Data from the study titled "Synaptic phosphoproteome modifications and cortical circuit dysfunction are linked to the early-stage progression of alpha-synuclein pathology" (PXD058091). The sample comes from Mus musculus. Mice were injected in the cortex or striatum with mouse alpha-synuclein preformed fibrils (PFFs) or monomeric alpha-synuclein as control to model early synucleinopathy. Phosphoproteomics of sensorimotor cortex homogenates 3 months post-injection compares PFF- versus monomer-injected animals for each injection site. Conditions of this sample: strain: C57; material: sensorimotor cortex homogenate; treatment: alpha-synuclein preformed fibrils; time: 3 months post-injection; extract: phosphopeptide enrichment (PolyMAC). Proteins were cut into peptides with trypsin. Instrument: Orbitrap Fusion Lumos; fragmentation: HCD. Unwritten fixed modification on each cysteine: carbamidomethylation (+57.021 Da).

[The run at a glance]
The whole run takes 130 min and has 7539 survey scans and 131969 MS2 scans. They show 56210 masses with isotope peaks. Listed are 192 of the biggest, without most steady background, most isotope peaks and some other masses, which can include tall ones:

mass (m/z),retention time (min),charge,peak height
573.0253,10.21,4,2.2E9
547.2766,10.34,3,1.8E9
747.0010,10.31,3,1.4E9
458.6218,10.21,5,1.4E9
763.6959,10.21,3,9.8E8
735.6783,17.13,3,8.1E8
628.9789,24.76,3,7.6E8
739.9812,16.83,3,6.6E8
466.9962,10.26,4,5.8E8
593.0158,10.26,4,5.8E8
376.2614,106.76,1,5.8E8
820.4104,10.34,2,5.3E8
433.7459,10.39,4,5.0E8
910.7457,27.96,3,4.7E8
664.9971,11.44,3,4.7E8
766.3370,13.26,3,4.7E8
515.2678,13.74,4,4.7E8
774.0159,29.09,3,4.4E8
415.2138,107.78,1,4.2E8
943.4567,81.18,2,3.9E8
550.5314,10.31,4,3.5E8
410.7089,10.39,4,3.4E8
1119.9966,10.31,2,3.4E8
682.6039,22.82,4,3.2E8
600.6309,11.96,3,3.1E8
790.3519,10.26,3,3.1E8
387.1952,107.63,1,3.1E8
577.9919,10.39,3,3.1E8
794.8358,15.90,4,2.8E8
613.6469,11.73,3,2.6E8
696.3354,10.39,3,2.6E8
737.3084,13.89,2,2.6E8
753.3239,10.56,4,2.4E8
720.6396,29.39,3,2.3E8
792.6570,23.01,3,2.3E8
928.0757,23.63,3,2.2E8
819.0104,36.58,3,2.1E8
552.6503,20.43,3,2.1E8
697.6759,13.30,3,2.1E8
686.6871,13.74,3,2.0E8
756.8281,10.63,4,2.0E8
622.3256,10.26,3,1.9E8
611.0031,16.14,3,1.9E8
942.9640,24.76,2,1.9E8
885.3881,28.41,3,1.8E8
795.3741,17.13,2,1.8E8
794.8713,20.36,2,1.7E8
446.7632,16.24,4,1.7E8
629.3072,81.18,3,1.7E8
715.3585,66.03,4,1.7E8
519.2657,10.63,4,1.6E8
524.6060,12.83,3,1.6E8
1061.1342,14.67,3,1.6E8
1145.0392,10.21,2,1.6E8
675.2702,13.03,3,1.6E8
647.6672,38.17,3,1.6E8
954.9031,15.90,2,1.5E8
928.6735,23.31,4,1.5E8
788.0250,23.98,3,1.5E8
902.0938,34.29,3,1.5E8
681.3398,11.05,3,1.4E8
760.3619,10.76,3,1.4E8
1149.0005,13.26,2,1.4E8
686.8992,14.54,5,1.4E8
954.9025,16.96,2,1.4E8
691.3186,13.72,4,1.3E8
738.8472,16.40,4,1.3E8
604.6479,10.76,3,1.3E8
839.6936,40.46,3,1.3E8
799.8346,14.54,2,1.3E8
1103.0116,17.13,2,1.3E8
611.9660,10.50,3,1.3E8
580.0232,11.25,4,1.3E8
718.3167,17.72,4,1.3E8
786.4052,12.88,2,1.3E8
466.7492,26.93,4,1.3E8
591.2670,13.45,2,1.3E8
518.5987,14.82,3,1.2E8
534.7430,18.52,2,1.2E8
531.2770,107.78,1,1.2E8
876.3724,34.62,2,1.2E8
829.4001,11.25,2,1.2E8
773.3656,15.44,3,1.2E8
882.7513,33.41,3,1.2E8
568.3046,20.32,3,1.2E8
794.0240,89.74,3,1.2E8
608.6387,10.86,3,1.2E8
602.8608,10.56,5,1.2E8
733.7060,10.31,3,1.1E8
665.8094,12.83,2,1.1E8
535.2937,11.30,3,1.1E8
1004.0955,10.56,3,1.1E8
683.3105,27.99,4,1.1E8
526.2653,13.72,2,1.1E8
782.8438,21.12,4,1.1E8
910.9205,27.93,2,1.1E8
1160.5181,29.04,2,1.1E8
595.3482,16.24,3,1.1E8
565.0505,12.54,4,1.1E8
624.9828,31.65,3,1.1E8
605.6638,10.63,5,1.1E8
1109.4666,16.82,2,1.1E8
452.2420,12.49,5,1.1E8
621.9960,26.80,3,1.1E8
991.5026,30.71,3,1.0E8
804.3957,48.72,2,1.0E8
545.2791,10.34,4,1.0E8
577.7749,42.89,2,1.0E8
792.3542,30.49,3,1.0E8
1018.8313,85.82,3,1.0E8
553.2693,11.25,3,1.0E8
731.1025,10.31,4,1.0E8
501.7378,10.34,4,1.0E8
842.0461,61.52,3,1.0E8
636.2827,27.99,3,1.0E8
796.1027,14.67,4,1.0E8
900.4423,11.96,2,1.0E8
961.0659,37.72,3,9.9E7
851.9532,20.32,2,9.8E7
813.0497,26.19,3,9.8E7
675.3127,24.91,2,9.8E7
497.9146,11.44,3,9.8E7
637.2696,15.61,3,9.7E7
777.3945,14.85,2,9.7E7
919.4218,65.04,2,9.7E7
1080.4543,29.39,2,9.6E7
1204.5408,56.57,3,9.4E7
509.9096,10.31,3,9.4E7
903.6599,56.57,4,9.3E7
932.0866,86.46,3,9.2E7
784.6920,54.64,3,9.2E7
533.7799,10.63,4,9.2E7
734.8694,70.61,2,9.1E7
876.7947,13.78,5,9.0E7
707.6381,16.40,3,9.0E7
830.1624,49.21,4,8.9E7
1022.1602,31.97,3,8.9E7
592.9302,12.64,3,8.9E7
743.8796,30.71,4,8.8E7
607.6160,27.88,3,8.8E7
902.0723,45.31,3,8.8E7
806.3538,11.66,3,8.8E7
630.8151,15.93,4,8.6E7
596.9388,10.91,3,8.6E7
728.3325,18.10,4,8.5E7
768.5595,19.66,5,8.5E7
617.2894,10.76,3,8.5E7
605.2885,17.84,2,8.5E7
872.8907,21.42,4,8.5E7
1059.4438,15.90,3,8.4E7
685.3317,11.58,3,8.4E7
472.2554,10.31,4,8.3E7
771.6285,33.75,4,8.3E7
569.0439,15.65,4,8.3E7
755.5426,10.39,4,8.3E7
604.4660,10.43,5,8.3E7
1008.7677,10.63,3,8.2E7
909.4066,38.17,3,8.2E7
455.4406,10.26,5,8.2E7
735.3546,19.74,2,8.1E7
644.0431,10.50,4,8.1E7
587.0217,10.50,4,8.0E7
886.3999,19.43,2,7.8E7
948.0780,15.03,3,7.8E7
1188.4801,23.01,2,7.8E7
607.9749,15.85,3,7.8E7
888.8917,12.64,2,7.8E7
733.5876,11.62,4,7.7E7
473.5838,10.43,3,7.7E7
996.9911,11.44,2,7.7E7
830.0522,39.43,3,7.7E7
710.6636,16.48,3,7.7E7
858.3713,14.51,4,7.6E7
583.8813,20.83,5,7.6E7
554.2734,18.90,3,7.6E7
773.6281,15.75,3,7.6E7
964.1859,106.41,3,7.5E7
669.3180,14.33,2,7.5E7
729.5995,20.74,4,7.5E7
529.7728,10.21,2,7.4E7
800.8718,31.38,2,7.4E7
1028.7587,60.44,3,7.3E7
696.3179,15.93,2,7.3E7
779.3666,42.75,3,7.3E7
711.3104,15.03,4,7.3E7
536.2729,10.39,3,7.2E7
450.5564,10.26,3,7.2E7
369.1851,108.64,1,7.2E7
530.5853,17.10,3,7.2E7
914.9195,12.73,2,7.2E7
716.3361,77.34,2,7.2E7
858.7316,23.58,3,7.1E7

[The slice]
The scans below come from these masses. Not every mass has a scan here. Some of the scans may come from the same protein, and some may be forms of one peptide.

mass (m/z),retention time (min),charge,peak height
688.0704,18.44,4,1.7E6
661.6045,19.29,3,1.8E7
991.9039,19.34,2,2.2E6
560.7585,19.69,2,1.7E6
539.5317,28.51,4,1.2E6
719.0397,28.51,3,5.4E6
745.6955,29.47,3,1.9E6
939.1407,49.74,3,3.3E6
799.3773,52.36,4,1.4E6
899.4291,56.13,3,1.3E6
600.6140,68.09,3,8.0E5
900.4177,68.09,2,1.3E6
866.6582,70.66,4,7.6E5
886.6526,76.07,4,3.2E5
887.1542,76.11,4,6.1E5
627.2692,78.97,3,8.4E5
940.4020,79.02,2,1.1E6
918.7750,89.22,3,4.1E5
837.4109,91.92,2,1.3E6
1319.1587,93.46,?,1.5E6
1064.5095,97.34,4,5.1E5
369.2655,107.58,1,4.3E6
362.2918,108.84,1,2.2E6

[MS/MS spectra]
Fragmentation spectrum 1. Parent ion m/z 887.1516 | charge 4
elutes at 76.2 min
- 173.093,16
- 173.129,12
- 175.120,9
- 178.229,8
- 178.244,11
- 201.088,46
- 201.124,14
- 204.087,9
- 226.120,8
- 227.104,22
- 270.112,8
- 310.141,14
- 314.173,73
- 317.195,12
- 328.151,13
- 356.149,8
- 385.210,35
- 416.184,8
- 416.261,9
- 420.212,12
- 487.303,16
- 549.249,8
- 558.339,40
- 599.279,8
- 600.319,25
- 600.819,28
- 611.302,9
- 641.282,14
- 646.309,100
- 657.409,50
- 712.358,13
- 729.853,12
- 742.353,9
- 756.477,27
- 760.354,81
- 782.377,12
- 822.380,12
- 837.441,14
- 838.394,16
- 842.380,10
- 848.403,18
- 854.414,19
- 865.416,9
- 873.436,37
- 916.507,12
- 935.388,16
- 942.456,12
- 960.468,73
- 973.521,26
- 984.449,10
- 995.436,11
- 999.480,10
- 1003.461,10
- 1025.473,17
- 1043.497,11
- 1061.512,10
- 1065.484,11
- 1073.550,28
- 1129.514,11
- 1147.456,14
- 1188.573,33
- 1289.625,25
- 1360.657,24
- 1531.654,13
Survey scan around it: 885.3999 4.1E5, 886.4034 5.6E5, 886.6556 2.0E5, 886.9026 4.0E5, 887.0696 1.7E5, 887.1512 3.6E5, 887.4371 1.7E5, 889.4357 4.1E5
Labelled peaks: y4 at 420.212, y5 +E at 549.249, y6 +P at 646.309, y7 +N at 760.354, y8 +L at 873.436, y9 +S at 960.468, y10 +L at 1073.550, y11 +D at 1188.573, y12 +T at 1289.625, y13 +A at 1360.657, y27(2+) at 1531.654, b2 +AE at 201.088, b3 +L at 314.173, b4 +A at 385.210, b6 +PE at 611.302, b7 +T at 712.358, b9 +TE at 942.456, b10 +T at 1043.497, y7-H2O at 742.353, b10-H2O at 1025.473, a2 at 173.093, internal-LS-CO at 173.129, internal-LS at 201.124, internal-PE at 227.104, internal-PET-H2O at 310.141, internal-PET at 328.151, internal-PEE at 356.149
Assignment: AELAPETTETPVET(+79.97)PET(+79.97)VQATDLSLNPEEGSK as its M+2 isotope
ID confidence: low
Competing matches: AELAPETTET(+79.97)PVET(+79.97)PETVQATDLSLNPEEGSK as its M+2 isotope (very low); AELAPETT(+79.97)ETPVET(+79.97)PETVQATDLSLNPEEGSK as its M+2 isotope (very low); AELAPETTET(+79.97)PVETPET(+79.97)VQATDLSLNPEEGSK as its M+2 isotope (very low)

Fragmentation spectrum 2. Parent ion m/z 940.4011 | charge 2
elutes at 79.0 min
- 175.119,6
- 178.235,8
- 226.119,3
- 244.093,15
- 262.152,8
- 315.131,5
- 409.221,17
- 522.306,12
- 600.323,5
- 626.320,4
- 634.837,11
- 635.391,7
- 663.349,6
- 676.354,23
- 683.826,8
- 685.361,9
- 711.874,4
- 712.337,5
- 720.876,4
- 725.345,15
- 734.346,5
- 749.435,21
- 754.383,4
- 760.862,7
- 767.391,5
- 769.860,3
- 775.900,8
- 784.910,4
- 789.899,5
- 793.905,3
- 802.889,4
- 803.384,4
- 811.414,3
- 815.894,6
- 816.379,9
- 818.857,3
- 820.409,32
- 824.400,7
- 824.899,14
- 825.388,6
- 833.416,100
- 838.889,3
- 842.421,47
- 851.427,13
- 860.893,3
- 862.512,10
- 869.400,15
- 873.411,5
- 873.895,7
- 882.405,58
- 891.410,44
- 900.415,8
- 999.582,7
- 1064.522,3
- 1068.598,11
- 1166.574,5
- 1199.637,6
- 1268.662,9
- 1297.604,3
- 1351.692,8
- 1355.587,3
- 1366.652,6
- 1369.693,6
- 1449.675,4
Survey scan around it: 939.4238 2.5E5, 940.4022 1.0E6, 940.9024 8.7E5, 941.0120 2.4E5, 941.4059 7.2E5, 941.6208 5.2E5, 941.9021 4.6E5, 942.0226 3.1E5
Labelled peaks: y1 +R at 175.119, y2 +S at 262.152, y3 +F at 409.221, y4 +L at 522.306, y5 +L at 635.391, y6 +N at 749.435, y7 +I at 862.512, y8 +H at 999.582, y9 +S(+79.97) at 1166.574, y10 +M at 1297.604, y13(2+) +ATS(+79.97) at 818.857, b2 +DQ at 244.093, b3 +A at 315.131, y9-H3PO4 at 1068.598, y10-H3PO4 at 1199.637, y10-H3PO4(2+) at 600.323, y11-H3PO4 at 1366.652, y11-H3PO4(2+) at 683.826, y12-H3PO4(2+) at 734.346, y13-H3PO4(2+) at 769.860, p-H3PO4(2+) at 891.410
Assignment: DQATS(+79.97)MS(+79.97)HINLLFSR
ID confidence: high

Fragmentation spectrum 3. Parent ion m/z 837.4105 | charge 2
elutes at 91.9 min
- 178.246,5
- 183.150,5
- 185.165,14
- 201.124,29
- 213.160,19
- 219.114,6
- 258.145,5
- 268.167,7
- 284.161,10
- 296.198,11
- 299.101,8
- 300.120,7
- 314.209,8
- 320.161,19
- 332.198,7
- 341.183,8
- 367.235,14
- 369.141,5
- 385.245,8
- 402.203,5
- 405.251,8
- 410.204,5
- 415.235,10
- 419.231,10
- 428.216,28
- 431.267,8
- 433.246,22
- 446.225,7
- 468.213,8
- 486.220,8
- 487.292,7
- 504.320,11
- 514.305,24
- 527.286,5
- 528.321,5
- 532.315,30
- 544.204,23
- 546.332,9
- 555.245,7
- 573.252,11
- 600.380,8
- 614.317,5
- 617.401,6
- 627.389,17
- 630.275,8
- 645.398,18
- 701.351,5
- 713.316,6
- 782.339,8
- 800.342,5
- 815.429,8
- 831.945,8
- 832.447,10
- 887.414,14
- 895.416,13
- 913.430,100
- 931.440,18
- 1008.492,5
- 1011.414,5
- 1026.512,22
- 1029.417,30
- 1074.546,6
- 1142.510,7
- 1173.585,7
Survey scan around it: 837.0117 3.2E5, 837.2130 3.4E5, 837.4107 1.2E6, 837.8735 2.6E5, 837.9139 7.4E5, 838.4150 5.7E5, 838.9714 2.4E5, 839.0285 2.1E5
Labelled peaks: y2 +S(+79.97)L at 299.101, y5 +SGT at 544.204, y10 at 1029.417, y11 +L at 1142.510, b2 +VL at 213.160, b3 +T at 314.209, b4 +A at 385.245, b5 +F at 532.315, b6 +L at 645.398, y2-H3PO4 at 201.124, y5-H3PO4 at 446.225, y10-H3PO4 at 931.440, y10-H2O at 1011.414, b3-H2O at 296.198, b4-H2O at 367.235, b5-H2O at 514.305, b6-H2O at 627.389, a2 at 185.165, a5 at 504.320, a6 at 617.401, internal-PDS at 300.120, internal-TAF at 320.161, internal-AFL at 332.198, internal-LTAF at 433.246, internal-PDSSV at 486.220, internal-PDSSVS at 573.252
Assignment: VLTAFLPDSSVSGTS(+79.97)L
ID confidence: high

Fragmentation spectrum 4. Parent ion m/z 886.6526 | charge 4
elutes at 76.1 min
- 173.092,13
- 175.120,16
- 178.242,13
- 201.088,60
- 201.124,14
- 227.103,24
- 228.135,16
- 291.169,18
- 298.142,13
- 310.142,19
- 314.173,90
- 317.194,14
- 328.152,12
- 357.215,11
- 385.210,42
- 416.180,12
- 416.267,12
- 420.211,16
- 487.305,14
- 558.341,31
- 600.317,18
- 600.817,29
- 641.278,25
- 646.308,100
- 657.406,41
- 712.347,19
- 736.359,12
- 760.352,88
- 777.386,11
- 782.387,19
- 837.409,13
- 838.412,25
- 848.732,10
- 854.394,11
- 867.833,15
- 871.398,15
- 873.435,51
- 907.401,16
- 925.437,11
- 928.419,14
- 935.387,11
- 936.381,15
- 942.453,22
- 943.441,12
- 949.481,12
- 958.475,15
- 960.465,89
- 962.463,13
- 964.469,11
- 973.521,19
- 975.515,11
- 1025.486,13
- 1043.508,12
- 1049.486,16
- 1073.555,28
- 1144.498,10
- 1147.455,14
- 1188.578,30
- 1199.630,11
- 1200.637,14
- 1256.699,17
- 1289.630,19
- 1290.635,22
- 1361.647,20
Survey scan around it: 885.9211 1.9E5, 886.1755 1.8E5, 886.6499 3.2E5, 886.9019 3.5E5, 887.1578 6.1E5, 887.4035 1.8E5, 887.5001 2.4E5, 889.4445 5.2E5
Labelled peaks: y3 +GSK at 291.169, y4 +E at 420.211, y6 +PE at 646.308, y7 +N at 760.352, y8 +L at 873.435, y9 +S at 960.465, y10 +L at 1073.555, y11 +D at 1188.578, y12 +T at 1289.630, b2 +AE at 201.088, b3 +L at 314.173, b4 +A at 385.210, b7 +PET at 712.347, b9 +TE at 942.453, b10 +T at 1043.508, y9-NH3 at 943.441, y14-NH3(2+) at 736.359, b10-H2O at 1025.486, a2 at 173.092, a4 at 357.215, internal-LS at 201.124, internal-PE at 227.103, internal-VQ at 228.135, internal-APE at 298.142, internal-PET-H2O at 310.142, internal-PET at 328.152, internal-QATD at 416.180, y12 M+1 at 1290.635
Assignment: AELAPETTETPVET(+79.97)PET(+79.97)VQATDLSLNPEEGSK
ID confidence: low
Competing matches: AELAPETTET(+79.97)PVET(+79.97)PETVQATDLSLNPEEGSK (very low); AELAPETTET(+79.97)PVETPET(+79.97)VQATDLSLNPEEGSK (very low)

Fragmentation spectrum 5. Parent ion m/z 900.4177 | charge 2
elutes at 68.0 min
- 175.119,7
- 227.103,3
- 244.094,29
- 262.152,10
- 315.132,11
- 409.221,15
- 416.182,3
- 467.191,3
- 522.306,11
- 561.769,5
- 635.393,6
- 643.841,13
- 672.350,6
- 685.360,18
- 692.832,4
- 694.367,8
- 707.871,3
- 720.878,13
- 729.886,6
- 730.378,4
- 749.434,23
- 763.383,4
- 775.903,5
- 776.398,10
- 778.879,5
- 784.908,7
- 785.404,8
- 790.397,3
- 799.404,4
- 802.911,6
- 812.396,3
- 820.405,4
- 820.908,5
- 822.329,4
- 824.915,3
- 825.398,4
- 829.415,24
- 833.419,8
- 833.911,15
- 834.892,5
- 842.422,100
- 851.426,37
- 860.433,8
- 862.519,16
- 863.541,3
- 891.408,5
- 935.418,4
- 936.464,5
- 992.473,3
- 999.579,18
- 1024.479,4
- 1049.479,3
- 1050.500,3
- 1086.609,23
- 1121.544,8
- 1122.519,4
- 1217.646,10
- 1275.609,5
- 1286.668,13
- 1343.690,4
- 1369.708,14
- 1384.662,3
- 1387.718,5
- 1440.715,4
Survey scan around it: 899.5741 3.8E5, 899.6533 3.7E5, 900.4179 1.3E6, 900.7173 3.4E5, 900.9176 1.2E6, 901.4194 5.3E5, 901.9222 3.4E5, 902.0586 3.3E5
Compared with scan 2, the neutral mass is about 79.97 Da lighter. Shared peaks include scan 2's y1, y2, y3, y4, y5, y6, y7 and y8. Shifted by that mass, divided by the ion's charge: scan 2's y9 to 1086.609, y10 to 1217.646, y13(2+) to 778.879.
Labelled peaks: y1 +R at 175.119, y2 +S at 262.152, y3 +F at 409.221, y4 +L at 522.306, y5 +L at 635.393, y6 +N at 749.434, y7 +I at 862.519, y8 +H at 999.579, y9 +S at 1086.609, y10 +M at 1217.646, y11 +S(+79.97) at 1384.662, y11(2+) at 692.832, y13(2+) +AT at 778.879, b2 +DQ at 244.094, b3 +A at 315.132, b4 +T at 416.182, y11-H3PO4 at 1286.668, y11-H3PO4(2+) at 643.841, y12-H3PO4 at 1387.718, y12-H3PO4(2+) at 694.367, y13-H3PO4(2+) at 729.886, y14-H2O(2+) at 833.911, b13-H3PO4 at 1440.715, p-H3PO4(2+) at 851.426, p-H2O(2+) at 891.408
Assignment: DQATS(+79.97)MSHINLLFSR
ID confidence: very high

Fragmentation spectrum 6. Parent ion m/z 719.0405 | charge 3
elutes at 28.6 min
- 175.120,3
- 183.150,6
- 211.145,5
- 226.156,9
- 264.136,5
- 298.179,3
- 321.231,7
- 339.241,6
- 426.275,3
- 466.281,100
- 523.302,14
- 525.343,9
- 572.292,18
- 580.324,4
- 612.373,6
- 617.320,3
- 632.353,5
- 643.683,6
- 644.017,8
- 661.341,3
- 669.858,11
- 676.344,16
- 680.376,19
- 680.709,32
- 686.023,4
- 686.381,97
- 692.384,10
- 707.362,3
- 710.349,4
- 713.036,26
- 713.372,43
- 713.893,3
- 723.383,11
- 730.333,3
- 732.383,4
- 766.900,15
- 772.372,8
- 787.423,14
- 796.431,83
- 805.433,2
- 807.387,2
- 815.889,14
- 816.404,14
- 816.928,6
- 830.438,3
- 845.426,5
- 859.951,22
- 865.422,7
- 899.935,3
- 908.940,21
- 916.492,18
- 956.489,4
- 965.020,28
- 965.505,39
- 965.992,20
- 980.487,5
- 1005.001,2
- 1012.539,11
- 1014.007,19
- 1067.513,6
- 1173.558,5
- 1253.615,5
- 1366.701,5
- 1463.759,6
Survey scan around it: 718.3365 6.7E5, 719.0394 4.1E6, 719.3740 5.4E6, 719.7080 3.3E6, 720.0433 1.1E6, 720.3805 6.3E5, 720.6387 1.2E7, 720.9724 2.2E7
Labelled peaks: y1 +R at 175.120, y4 +PPP at 466.281, y6 +PS(+79.97) at 730.333, y10(2+) at 572.292, y14(2+) at 772.372, y15(2+) +S at 815.889, y16(2+) +V at 865.422, y17(2+) +S at 908.940, y19(2+) +PL at 1014.007, y19(3+) at 676.344, b2 +KP at 226.156, b3 +L at 339.241, b4 +S at 426.275, b5 +V at 525.343, b6 +S at 612.373, b10 at 1012.539, b16(2+) at 845.426, y6-H3PO4 at 632.353, y10-H3PO4(2+) at 523.302, y14-H3PO4(2+) at 723.383, y15-H3PO4(2+) at 766.900, y17-H3PO4(2+) at 859.951, y17-H2O(2+) at 899.935, y18-H3PO4(2+) at 916.492, y19-H3PO4(2+) at 965.020, y19-H2O(2+) at 1005.001, b3-H2O at 321.231, b6-NH3(2+) at 298.179, b16-H3PO4(2+) at 796.431, p-H3PO4(3+) at 686.381, p-H2O(3+) at 713.036, internal-PL-CO at 183.150, internal-PL at 211.145, p-H2O(3+) M+1 at 713.372
Assignment: KPLSVSPSTDGLRSPS(+79.97)PPPR
ID confidence: very high

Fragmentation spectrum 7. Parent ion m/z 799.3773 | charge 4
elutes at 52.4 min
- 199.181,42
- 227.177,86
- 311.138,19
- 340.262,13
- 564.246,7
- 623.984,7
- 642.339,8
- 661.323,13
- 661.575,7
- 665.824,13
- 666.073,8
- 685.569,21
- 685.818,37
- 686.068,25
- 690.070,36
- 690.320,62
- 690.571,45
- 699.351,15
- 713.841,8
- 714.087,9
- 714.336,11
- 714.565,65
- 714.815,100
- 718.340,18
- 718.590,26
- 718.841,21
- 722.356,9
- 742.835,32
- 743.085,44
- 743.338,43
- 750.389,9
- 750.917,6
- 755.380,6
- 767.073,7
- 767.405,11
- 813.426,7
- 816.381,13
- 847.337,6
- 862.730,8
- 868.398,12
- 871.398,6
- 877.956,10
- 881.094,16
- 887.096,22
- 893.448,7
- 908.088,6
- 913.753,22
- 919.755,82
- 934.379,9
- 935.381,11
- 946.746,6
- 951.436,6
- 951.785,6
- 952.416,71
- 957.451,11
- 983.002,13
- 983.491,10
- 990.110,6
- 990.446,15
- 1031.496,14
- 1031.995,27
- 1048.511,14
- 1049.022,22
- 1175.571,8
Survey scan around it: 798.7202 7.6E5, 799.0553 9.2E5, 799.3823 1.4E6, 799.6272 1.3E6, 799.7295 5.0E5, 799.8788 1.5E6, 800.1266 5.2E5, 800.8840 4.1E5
Labelled peaks: y12(2+) at 642.339, y16(2+) at 877.956, y17(3+) +D at 623.984, y19(3+) +PE at 699.351, y22(3+) +PSS(+79.97) at 816.381, y26(3+) at 952.416, y26(4+) at 714.565, y27(3+) +L at 990.110, y27(4+) at 742.835, b2 +LL at 227.177, b3 +L at 340.262, a2 at 199.181, y26(4+) M+1 at 714.815, y27(4+) M+1 at 743.085, y27(4+) M+2 at 743.338, y27(3+) M+1 at 990.446
Assignment: LLLPGSS(+79.97)PSS(+79.97)PEDEVKDREGEVTASHGLK
ID confidence: low
Competing matches: LLLPGS(+79.97)S(+79.97)PSSPEDEVKDREGEVTASHGLK (very low); LLLPGSS(+79.97)PS(+79.97)SPEDEVKDREGEVTASHGLK (very low); LLLPGS(+79.97)SPSS(+79.97)PEDEVKDREGEVTASHGLK (very low)

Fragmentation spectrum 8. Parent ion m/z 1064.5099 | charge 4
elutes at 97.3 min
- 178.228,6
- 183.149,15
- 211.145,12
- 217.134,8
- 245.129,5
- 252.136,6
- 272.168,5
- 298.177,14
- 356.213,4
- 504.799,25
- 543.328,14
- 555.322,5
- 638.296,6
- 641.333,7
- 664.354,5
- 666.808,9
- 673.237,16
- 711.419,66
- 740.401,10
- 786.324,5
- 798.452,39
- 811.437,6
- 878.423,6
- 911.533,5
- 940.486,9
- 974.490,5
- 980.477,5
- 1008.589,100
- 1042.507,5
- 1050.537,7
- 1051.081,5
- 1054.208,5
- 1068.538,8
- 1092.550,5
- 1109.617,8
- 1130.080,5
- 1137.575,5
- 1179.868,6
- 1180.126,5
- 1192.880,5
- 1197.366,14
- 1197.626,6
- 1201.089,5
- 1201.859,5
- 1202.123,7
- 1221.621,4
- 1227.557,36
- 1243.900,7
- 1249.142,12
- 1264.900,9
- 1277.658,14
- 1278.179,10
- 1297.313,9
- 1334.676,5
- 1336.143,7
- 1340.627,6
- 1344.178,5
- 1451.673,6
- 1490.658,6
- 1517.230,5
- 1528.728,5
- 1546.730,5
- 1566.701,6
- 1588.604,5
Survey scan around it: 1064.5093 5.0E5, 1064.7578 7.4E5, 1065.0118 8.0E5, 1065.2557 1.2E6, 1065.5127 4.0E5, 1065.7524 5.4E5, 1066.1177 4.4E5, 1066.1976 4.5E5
Labelled peaks: y5 at 543.328, y5(2+) at 272.168, y7 +PA at 711.419, y7(2+) at 356.213, y8 +S at 798.452, y9 +L at 911.533, y10 +P at 1008.589, y10(2+) at 504.799, y11(2+) +T at 555.322, y24(2+) at 1249.142, y25(2+) +G at 1277.658, b2 +FP at 245.129, b6 at 641.333, b7 +V at 740.401, b8 +A at 811.437, b9 +E at 940.486, b10 +Q at 1068.538, b14 at 1588.604, b10-H2O at 1050.537, a2 at 217.134, internal-PL-CO at 183.149, internal-PL at 211.145, internal-PPG at 252.136, internal-PLS at 298.177
Assignment: FPPGLEVAEQS(+79.97)S(+79.97)GELGPGNEPAAHSLWDLTPLSPAPLASR
ID confidence: high

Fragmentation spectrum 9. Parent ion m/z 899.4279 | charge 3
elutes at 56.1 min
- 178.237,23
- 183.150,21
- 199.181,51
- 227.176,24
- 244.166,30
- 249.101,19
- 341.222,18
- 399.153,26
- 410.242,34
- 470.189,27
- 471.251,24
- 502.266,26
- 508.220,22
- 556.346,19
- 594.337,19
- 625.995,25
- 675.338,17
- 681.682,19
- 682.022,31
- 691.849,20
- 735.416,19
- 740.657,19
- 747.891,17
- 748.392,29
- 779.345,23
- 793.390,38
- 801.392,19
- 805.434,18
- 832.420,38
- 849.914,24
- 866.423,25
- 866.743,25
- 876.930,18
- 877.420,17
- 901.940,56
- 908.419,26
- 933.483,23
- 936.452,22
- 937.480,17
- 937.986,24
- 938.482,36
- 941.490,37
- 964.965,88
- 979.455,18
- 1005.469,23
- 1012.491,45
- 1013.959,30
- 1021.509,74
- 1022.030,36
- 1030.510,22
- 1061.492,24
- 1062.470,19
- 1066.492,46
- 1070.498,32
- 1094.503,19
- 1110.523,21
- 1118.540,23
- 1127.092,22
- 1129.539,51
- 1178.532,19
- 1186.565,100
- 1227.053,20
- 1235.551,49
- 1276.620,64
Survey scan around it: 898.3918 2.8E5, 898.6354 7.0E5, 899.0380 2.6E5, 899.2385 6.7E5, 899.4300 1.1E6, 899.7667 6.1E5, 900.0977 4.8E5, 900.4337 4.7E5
Labelled peaks: y4 at 502.266, y6 +YQ at 793.390, y7 +D at 908.419, y8 +A at 979.455, y9 +S at 1066.492, y11 +PL at 1276.620, y16(2+) at 901.940, y18(2+) +GS(+79.97) at 1013.959, y19(2+) +L at 1070.498, y21(2+) +SE at 1178.532, y22(2+) +N at 1235.551, b2 +LI at 227.176, b3 +N at 341.222, y14-NH3(2+) at 801.392, y17-H3PO4(2+) at 936.452, y18-H3PO4(2+) at 964.965, y19-H3PO4(2+) at 1021.509, y19-H2O(2+) at 1061.492, y21-H3PO4(2+) at 1129.539, y22-H3PO4(2+) at 1186.565, y22-NH3(2+) at 1227.053, b4-H2O at 410.242, a2 at 199.181
Assignment: LINSELGS(+79.97)PSRADPLSADYQPETR
ID confidence: very high

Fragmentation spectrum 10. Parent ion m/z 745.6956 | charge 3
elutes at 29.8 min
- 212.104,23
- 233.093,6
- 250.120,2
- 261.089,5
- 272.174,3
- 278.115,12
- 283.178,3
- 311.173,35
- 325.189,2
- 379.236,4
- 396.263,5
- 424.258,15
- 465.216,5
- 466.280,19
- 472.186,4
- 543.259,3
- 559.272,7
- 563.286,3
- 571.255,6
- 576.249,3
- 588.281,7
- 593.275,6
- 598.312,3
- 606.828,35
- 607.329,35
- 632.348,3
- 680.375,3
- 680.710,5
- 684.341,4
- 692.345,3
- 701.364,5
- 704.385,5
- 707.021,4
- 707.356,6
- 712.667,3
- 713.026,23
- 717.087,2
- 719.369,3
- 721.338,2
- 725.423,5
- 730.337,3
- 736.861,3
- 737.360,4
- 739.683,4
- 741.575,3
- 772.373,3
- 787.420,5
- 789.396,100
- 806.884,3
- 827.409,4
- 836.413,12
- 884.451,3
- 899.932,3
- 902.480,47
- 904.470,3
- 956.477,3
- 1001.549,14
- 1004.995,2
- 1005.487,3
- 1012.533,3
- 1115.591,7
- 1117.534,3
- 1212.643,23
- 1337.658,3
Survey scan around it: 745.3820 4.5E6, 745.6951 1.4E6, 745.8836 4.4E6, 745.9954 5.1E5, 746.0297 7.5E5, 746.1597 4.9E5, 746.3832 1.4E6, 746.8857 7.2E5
Compared with scan 6, the neutral mass is about 79.97 Da heavier. Shared peaks include scan 6's y4, y6 and y14(2+). Moved by the same mass: scan 6's b6 to 692.345.
Labelled peaks: y2 +PR at 272.174, y4 +PP at 466.280, y6 +PS(+79.97) at 730.337, y14(2+) at 772.373, b6 at 692.345, b7 +P at 789.396, y10-H2O(2+) at 563.286, y15-H3PO4(2+) at 806.884, y17-H3PO4(2+) at 899.932, y18-H3PO4(2+) at 956.477, y19-H3PO4(2+) at 1004.995, b14-H3PO4(2+) at 704.385, b16-H3PO4(2+) at 836.413
Assignment: KPLSVS(+79.97)PSTDGLRSPS(+79.97)PPPR
ID confidence: low
Competing matches: KPLSVSPSTDGLRS(+79.97)PS(+79.97)PPPR (very low); KPLS(+79.97)VSPSTDGLRSPS(+79.97)PPPR (very low)
Likely interfering peptide: YNPNVLPVQCTGK/2 at m/z 745.38, with b2 at 278.115, y4 at 465.216, b5 at 588.281, y5 at 593.275, b6 at 701.364, y8 at 902.480, y9 at 1001.549, y10 at 1115.591, y11 at 1212.643

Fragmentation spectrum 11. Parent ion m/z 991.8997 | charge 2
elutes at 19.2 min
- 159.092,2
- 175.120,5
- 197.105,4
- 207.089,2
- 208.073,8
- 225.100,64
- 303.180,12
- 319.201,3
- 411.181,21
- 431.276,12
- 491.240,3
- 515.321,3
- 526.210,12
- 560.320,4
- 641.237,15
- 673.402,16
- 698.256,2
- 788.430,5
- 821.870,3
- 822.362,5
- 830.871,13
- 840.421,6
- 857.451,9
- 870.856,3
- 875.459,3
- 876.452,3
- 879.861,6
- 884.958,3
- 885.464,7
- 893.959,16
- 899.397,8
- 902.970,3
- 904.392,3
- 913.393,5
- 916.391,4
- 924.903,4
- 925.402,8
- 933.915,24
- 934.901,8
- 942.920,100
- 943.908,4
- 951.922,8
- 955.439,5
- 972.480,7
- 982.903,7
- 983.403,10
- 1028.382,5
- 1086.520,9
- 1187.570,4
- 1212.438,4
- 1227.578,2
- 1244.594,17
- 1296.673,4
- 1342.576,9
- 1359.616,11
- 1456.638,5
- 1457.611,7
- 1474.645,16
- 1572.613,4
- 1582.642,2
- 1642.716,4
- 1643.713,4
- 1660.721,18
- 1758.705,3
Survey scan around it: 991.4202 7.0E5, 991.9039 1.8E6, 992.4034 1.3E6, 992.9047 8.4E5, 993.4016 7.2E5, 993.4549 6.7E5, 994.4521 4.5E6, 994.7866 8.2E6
Labelled peaks: y1 +R at 175.120, y3 +GA at 303.180, y4 +K at 431.276, y5 +E at 560.320, y6 +L at 673.402, y7 +D at 788.430, y8 +S(+79.97) at 955.439, y12 at 1342.576, y13 +D at 1457.611, y14 +D at 1572.613, y15 +W at 1758.705, y15(2+) at 879.861, b2 +SH at 225.100, b3 +W at 411.181, b4 +D at 526.210, b5 +D at 641.237, b6 +G at 698.256, b9 +TND at 1028.382, y8-H3PO4 at 857.451, y9-H3PO4 at 972.480, y10-H3PO4 at 1086.520, y11-H3PO4 at 1187.570, y12-H3PO4 at 1244.594, y13-H3PO4 at 1359.616, y14-H3PO4 at 1474.645, y15-H3PO4 at 1660.721, y15-H3PO4(2+) at 830.871, y15-H2O(2+) at 870.856, y16-H3PO4(2+) at 899.397, b2-H2O at 207.089, b11-H3PO4 at 1212.438, b14-H3PO4 at 1582.642, a2 at 197.105, p-H3PO4(2+) at 942.920, p-H2O(2+) at 982.903, p-NH3(2+) at 983.403, Imm-W at 159.092
Assignment: SHWDDGTNDS(+79.97)DLEKGAR
ID confidence: very high

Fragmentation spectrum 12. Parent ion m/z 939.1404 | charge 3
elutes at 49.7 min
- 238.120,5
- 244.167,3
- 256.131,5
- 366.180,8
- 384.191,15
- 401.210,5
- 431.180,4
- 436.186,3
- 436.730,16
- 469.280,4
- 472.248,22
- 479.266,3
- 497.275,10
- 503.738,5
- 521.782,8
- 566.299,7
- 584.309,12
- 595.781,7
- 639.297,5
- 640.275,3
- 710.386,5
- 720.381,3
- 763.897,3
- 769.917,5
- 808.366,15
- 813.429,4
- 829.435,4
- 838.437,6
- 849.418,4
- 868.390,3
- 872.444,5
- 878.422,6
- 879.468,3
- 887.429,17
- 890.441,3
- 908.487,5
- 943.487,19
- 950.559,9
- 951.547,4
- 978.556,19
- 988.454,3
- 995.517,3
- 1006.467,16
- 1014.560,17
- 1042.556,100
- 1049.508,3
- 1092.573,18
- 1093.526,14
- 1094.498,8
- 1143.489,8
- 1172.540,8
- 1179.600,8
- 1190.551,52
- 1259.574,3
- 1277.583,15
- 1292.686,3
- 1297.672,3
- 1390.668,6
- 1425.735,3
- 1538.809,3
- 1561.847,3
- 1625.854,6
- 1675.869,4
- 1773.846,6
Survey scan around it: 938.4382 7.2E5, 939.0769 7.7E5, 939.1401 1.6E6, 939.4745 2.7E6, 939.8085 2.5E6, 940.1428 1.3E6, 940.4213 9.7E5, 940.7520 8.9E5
Labelled peaks: none made
Assignment: unassigned

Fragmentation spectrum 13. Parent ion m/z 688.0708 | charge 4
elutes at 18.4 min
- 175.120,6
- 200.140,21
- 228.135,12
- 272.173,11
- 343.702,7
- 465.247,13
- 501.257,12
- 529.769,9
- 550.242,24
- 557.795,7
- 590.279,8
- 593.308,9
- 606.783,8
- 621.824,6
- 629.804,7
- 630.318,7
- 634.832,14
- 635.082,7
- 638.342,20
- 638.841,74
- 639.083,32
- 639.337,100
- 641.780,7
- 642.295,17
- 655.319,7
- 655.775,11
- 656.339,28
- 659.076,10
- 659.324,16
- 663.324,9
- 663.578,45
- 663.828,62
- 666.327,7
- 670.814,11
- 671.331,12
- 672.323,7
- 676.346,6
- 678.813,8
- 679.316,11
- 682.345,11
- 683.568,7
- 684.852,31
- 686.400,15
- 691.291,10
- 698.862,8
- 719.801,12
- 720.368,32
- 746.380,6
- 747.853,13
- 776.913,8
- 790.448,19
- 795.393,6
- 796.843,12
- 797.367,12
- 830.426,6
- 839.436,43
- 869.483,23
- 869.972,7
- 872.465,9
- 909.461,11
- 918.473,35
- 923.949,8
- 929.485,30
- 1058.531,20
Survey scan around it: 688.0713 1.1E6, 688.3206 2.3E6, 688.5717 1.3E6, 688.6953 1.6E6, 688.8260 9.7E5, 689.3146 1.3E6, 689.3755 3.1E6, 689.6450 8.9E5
Labelled peaks: y1 +R at 175.120, y2 +P at 272.173, y6 at 686.400, y6(2+) at 343.702, y8 +GE at 872.465, y9 +G at 929.485, y9(2+) at 465.247, y10 +E at 1058.531, y10(2+) at 529.769, y13(2+) +PGV at 656.339, y14(2+) +G at 684.852, y15(2+) +A at 720.368, y16(2+) +L at 776.913, b6 at 638.342, b11(2+) at 655.775, b12(2+) +A at 691.291, b13(2+) +G at 719.801, b15(2+) +PG at 796.843, b10-H3PO4(2+) at 550.242, b11-H3PO4(2+) at 606.783, b13-H3PO4(2+) at 670.814, b15-H3PO4(2+) at 747.853, p-H3PO4(4+) at 663.578, p-H2O(4+) at 683.568, p-H3PO4(4+) M+1 at 663.828
Assignment: GSLSRHPS(+79.97)S(+79.97)QLAGPGVEGGEGTQKPR
ID confidence: moderate

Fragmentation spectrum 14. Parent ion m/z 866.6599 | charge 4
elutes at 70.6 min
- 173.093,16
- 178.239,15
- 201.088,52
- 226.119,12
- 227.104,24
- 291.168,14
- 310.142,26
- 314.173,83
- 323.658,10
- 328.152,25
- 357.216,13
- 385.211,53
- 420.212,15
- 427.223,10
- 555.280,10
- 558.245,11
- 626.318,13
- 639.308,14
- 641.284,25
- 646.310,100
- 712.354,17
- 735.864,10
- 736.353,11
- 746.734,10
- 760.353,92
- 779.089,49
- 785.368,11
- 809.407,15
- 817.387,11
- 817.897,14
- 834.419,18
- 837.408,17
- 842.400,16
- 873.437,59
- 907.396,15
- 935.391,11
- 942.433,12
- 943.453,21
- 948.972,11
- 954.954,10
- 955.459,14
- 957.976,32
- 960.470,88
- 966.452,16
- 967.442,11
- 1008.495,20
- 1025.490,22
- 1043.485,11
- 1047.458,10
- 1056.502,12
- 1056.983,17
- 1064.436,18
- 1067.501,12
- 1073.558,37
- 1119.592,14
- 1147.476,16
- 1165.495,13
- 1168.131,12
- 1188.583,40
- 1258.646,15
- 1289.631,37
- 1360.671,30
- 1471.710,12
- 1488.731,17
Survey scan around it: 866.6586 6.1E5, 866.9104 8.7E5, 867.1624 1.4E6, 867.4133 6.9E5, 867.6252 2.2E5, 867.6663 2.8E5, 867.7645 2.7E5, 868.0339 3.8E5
Labelled peaks: y3 +GSK at 291.168, y4 +E at 420.212, y6 +PE at 646.310, y6(2+) at 323.658, y7 +N at 760.353, y8 +L at 873.437, y9 +S at 960.470, y10 +L at 1073.558, y11 +D at 1188.583, y12 +T at 1289.631, y13 +A at 1360.671, y14 +Q at 1488.731, y18(2+) at 957.976, b2 +AE at 201.088, b3 +L at 314.173, b4 +A at 385.211, b7 +PET at 712.354, y14-NH3 at 1471.710, y14-H2O(2+) at 735.864, y14-NH3(2+) at 736.353, y18-H2O(2+) at 948.972, b10-H2O at 1025.490, a2 at 173.093, a4 at 357.216, internal-PE at 227.104, internal-PET-H2O at 310.142, internal-PET at 328.152, internal-ETPV at 427.223, internal-PETVQ at 555.280, internal-PETTE at 558.245, internal-PETVQA at 626.318
Assignment: AELAPETTETPVET(+79.97)PETVQATDLSLNPEEGSK
ID confidence: low
Competing matches: AELAPETTET(+79.97)PVETPETVQATDLSLNPEEGSK (low); AELAPETT(+79.97)ETPVETPETVQATDLSLNPEEGSK (very low)

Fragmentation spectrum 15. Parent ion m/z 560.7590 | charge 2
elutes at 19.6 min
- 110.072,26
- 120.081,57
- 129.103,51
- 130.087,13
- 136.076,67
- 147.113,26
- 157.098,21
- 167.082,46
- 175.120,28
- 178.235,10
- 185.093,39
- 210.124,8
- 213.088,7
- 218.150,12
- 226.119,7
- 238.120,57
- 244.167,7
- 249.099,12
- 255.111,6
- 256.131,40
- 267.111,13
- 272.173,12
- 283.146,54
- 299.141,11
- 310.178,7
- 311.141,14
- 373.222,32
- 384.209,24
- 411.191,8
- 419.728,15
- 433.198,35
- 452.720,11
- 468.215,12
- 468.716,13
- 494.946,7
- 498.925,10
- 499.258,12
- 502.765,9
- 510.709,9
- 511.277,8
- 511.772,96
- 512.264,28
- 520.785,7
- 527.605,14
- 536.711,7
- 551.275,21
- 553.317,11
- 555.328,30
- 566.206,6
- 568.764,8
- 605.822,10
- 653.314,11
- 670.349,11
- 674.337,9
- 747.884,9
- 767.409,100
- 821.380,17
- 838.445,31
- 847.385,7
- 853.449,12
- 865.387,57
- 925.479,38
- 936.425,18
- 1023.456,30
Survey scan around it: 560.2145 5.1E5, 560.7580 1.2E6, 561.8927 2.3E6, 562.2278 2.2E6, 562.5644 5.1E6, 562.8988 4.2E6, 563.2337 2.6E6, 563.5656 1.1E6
Labelled peaks: y1 +R at 175.120, y3 +PT at 373.222, y7 at 865.387, y7(2+) at 433.198, y8 +A at 936.425, y8(2+) at 468.716, y9 +S at 1023.456, b2 +PS at 185.093, b3 +A at 256.131, b5 +PD at 468.215, y5-H3PO4 at 555.328, y6-H3PO4 at 670.349, y7-H3PO4 at 767.409, y7-H3PO4(2+) at 384.209, y8-H3PO4 at 838.445, y8-H3PO4(2+) at 419.728, y9-H3PO4 at 925.479, b2-H2O at 167.082, b3-H2O at 238.120, a2 at 157.098, p-H3PO4(2+) at 511.772, internal-PD at 213.088
Assignment: PSAPDLS(+79.97)PTR
ID confidence: very high

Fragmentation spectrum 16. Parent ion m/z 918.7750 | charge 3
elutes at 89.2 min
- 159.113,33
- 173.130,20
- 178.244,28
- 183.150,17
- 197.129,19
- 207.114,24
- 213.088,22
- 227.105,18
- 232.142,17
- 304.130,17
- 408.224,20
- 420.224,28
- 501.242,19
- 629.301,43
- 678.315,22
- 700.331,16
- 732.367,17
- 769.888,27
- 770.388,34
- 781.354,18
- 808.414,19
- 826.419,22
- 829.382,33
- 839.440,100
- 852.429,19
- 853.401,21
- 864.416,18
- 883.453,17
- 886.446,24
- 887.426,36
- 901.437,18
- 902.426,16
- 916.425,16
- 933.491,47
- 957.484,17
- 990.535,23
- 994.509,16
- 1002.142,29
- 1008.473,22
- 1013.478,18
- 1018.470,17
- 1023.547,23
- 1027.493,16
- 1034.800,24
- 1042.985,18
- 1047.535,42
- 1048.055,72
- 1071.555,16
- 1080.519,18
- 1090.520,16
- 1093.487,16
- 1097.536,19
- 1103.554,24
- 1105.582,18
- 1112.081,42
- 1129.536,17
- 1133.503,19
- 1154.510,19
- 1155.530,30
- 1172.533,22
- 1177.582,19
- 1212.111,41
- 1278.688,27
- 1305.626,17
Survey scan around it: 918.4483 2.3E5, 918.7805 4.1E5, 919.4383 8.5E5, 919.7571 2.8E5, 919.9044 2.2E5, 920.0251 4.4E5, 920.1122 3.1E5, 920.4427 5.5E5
Labelled peaks: y2 +GR at 232.142, y5 +GPD at 501.242, y6 +Q at 629.301, y8 +PL at 839.440, y8(2+) at 420.224, y10 +AL at 1023.547, y14(2+) at 769.888, y15(2+) +I at 826.419, y17(2+) +TL at 933.491, y19(2+) +DL at 1047.535, y22-NH3(2+) at 1212.111, b3-H3PO4 at 304.130, b11-NH3(2+) at 678.315, y14(2+) M+1 at 770.388
Assignment: S(+79.97)FSMQDLTLIRDEDALPLQGPDGR
ID confidence: low
Competing matches: SFS(+79.97)MQDLTLIRDEDALPLQGPDGR (very low)

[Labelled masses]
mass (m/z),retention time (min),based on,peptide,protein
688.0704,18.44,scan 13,GSLSRHPS(+79.97)S(+79.97)QLAGPGVEGGEGTQKPR (uncertain),"Prrt2, if the peptide is right"
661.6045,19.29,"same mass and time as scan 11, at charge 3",SHWDDGTNDS(+79.97)DLEKGAR,Map1a
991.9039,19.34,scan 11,SHWDDGTNDS(+79.97)DLEKGAR,Map1a
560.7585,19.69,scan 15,PSAPDLS(+79.97)PTR,Sorbs2 (or a close relative)
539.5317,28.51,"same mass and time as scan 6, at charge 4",KPLSVSPSTDGLRSPS(+79.97)PPPR,Sorbs2 (or a close relative)
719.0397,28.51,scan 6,KPLSVSPSTDGLRSPS(+79.97)PPPR,Sorbs2 (or a close relative)
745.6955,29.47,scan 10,KPLSVS(+79.97)PSTDGLRSPS(+79.97)PPPR (site uncertain),Sorbs2 (or a close relative)
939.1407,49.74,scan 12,no label,-
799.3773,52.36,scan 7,LLLPGSS(+79.97)PSS(+79.97)PEDEVKDREGEVTASHGLK (only a guess),"Fry, if the peptide is right"
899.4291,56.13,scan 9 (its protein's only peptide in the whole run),LINSELGS(+79.97)PSRADPLSADYQPETR,Hgsnat (rests on one peptide)
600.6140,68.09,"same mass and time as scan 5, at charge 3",DQATS(+79.97)MSHINLLFSR,Fam171a1
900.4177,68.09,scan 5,DQATS(+79.97)MSHINLLFSR,Fam171a1
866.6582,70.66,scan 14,AELAPETTETPVET(+79.97)PETVQATDLSLNPEEGSK (site uncertain),Prrt2
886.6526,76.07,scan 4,AELAPETTETPVET(+79.97)PET(+79.97)VQATDLSLNPEEGSK (only a guess),"Prrt2, if the peptide is right"
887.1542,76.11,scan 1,AELAPETTETPVET(+79.97)PET(+79.97)VQATDLSLNPEEGSK as its M+2 isotope (site uncertain),Prrt2
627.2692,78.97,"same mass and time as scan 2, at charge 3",DQATS(+79.97)MS(+79.97)HINLLFSR,Fam171a1
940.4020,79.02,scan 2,DQATS(+79.97)MS(+79.97)HINLLFSR,Fam171a1
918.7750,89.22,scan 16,S(+79.97)FSMQDLTLIRDEDALPLQGPDGR (site uncertain),Reep2
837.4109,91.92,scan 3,VLTAFLPDSSVSGTS(+79.97)L,Fry
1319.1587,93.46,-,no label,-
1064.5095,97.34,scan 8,FPPGLEVAEQS(+79.97)S(+79.97)GELGPGNEPAAHSLWDLTPLSPAPLASR,Map1a
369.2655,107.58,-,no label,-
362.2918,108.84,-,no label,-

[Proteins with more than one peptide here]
- Scans 6, 10 and 15: 2 peptides of Isoform 2 of Sorbin and SH3 domain-containing protein 2 (Sorbs2, Q3UTJ2-2). These scans cover residues 340-359 and 367-376 of its 1295 residues. Each could also come from a close relative.
- Scans 8 and 11: 2 peptides of Microtubule-associated protein 1A (Map1a, Q9QYR6). These scans cover residues 2073-2089 and 2249-2288 of its 2776 residues.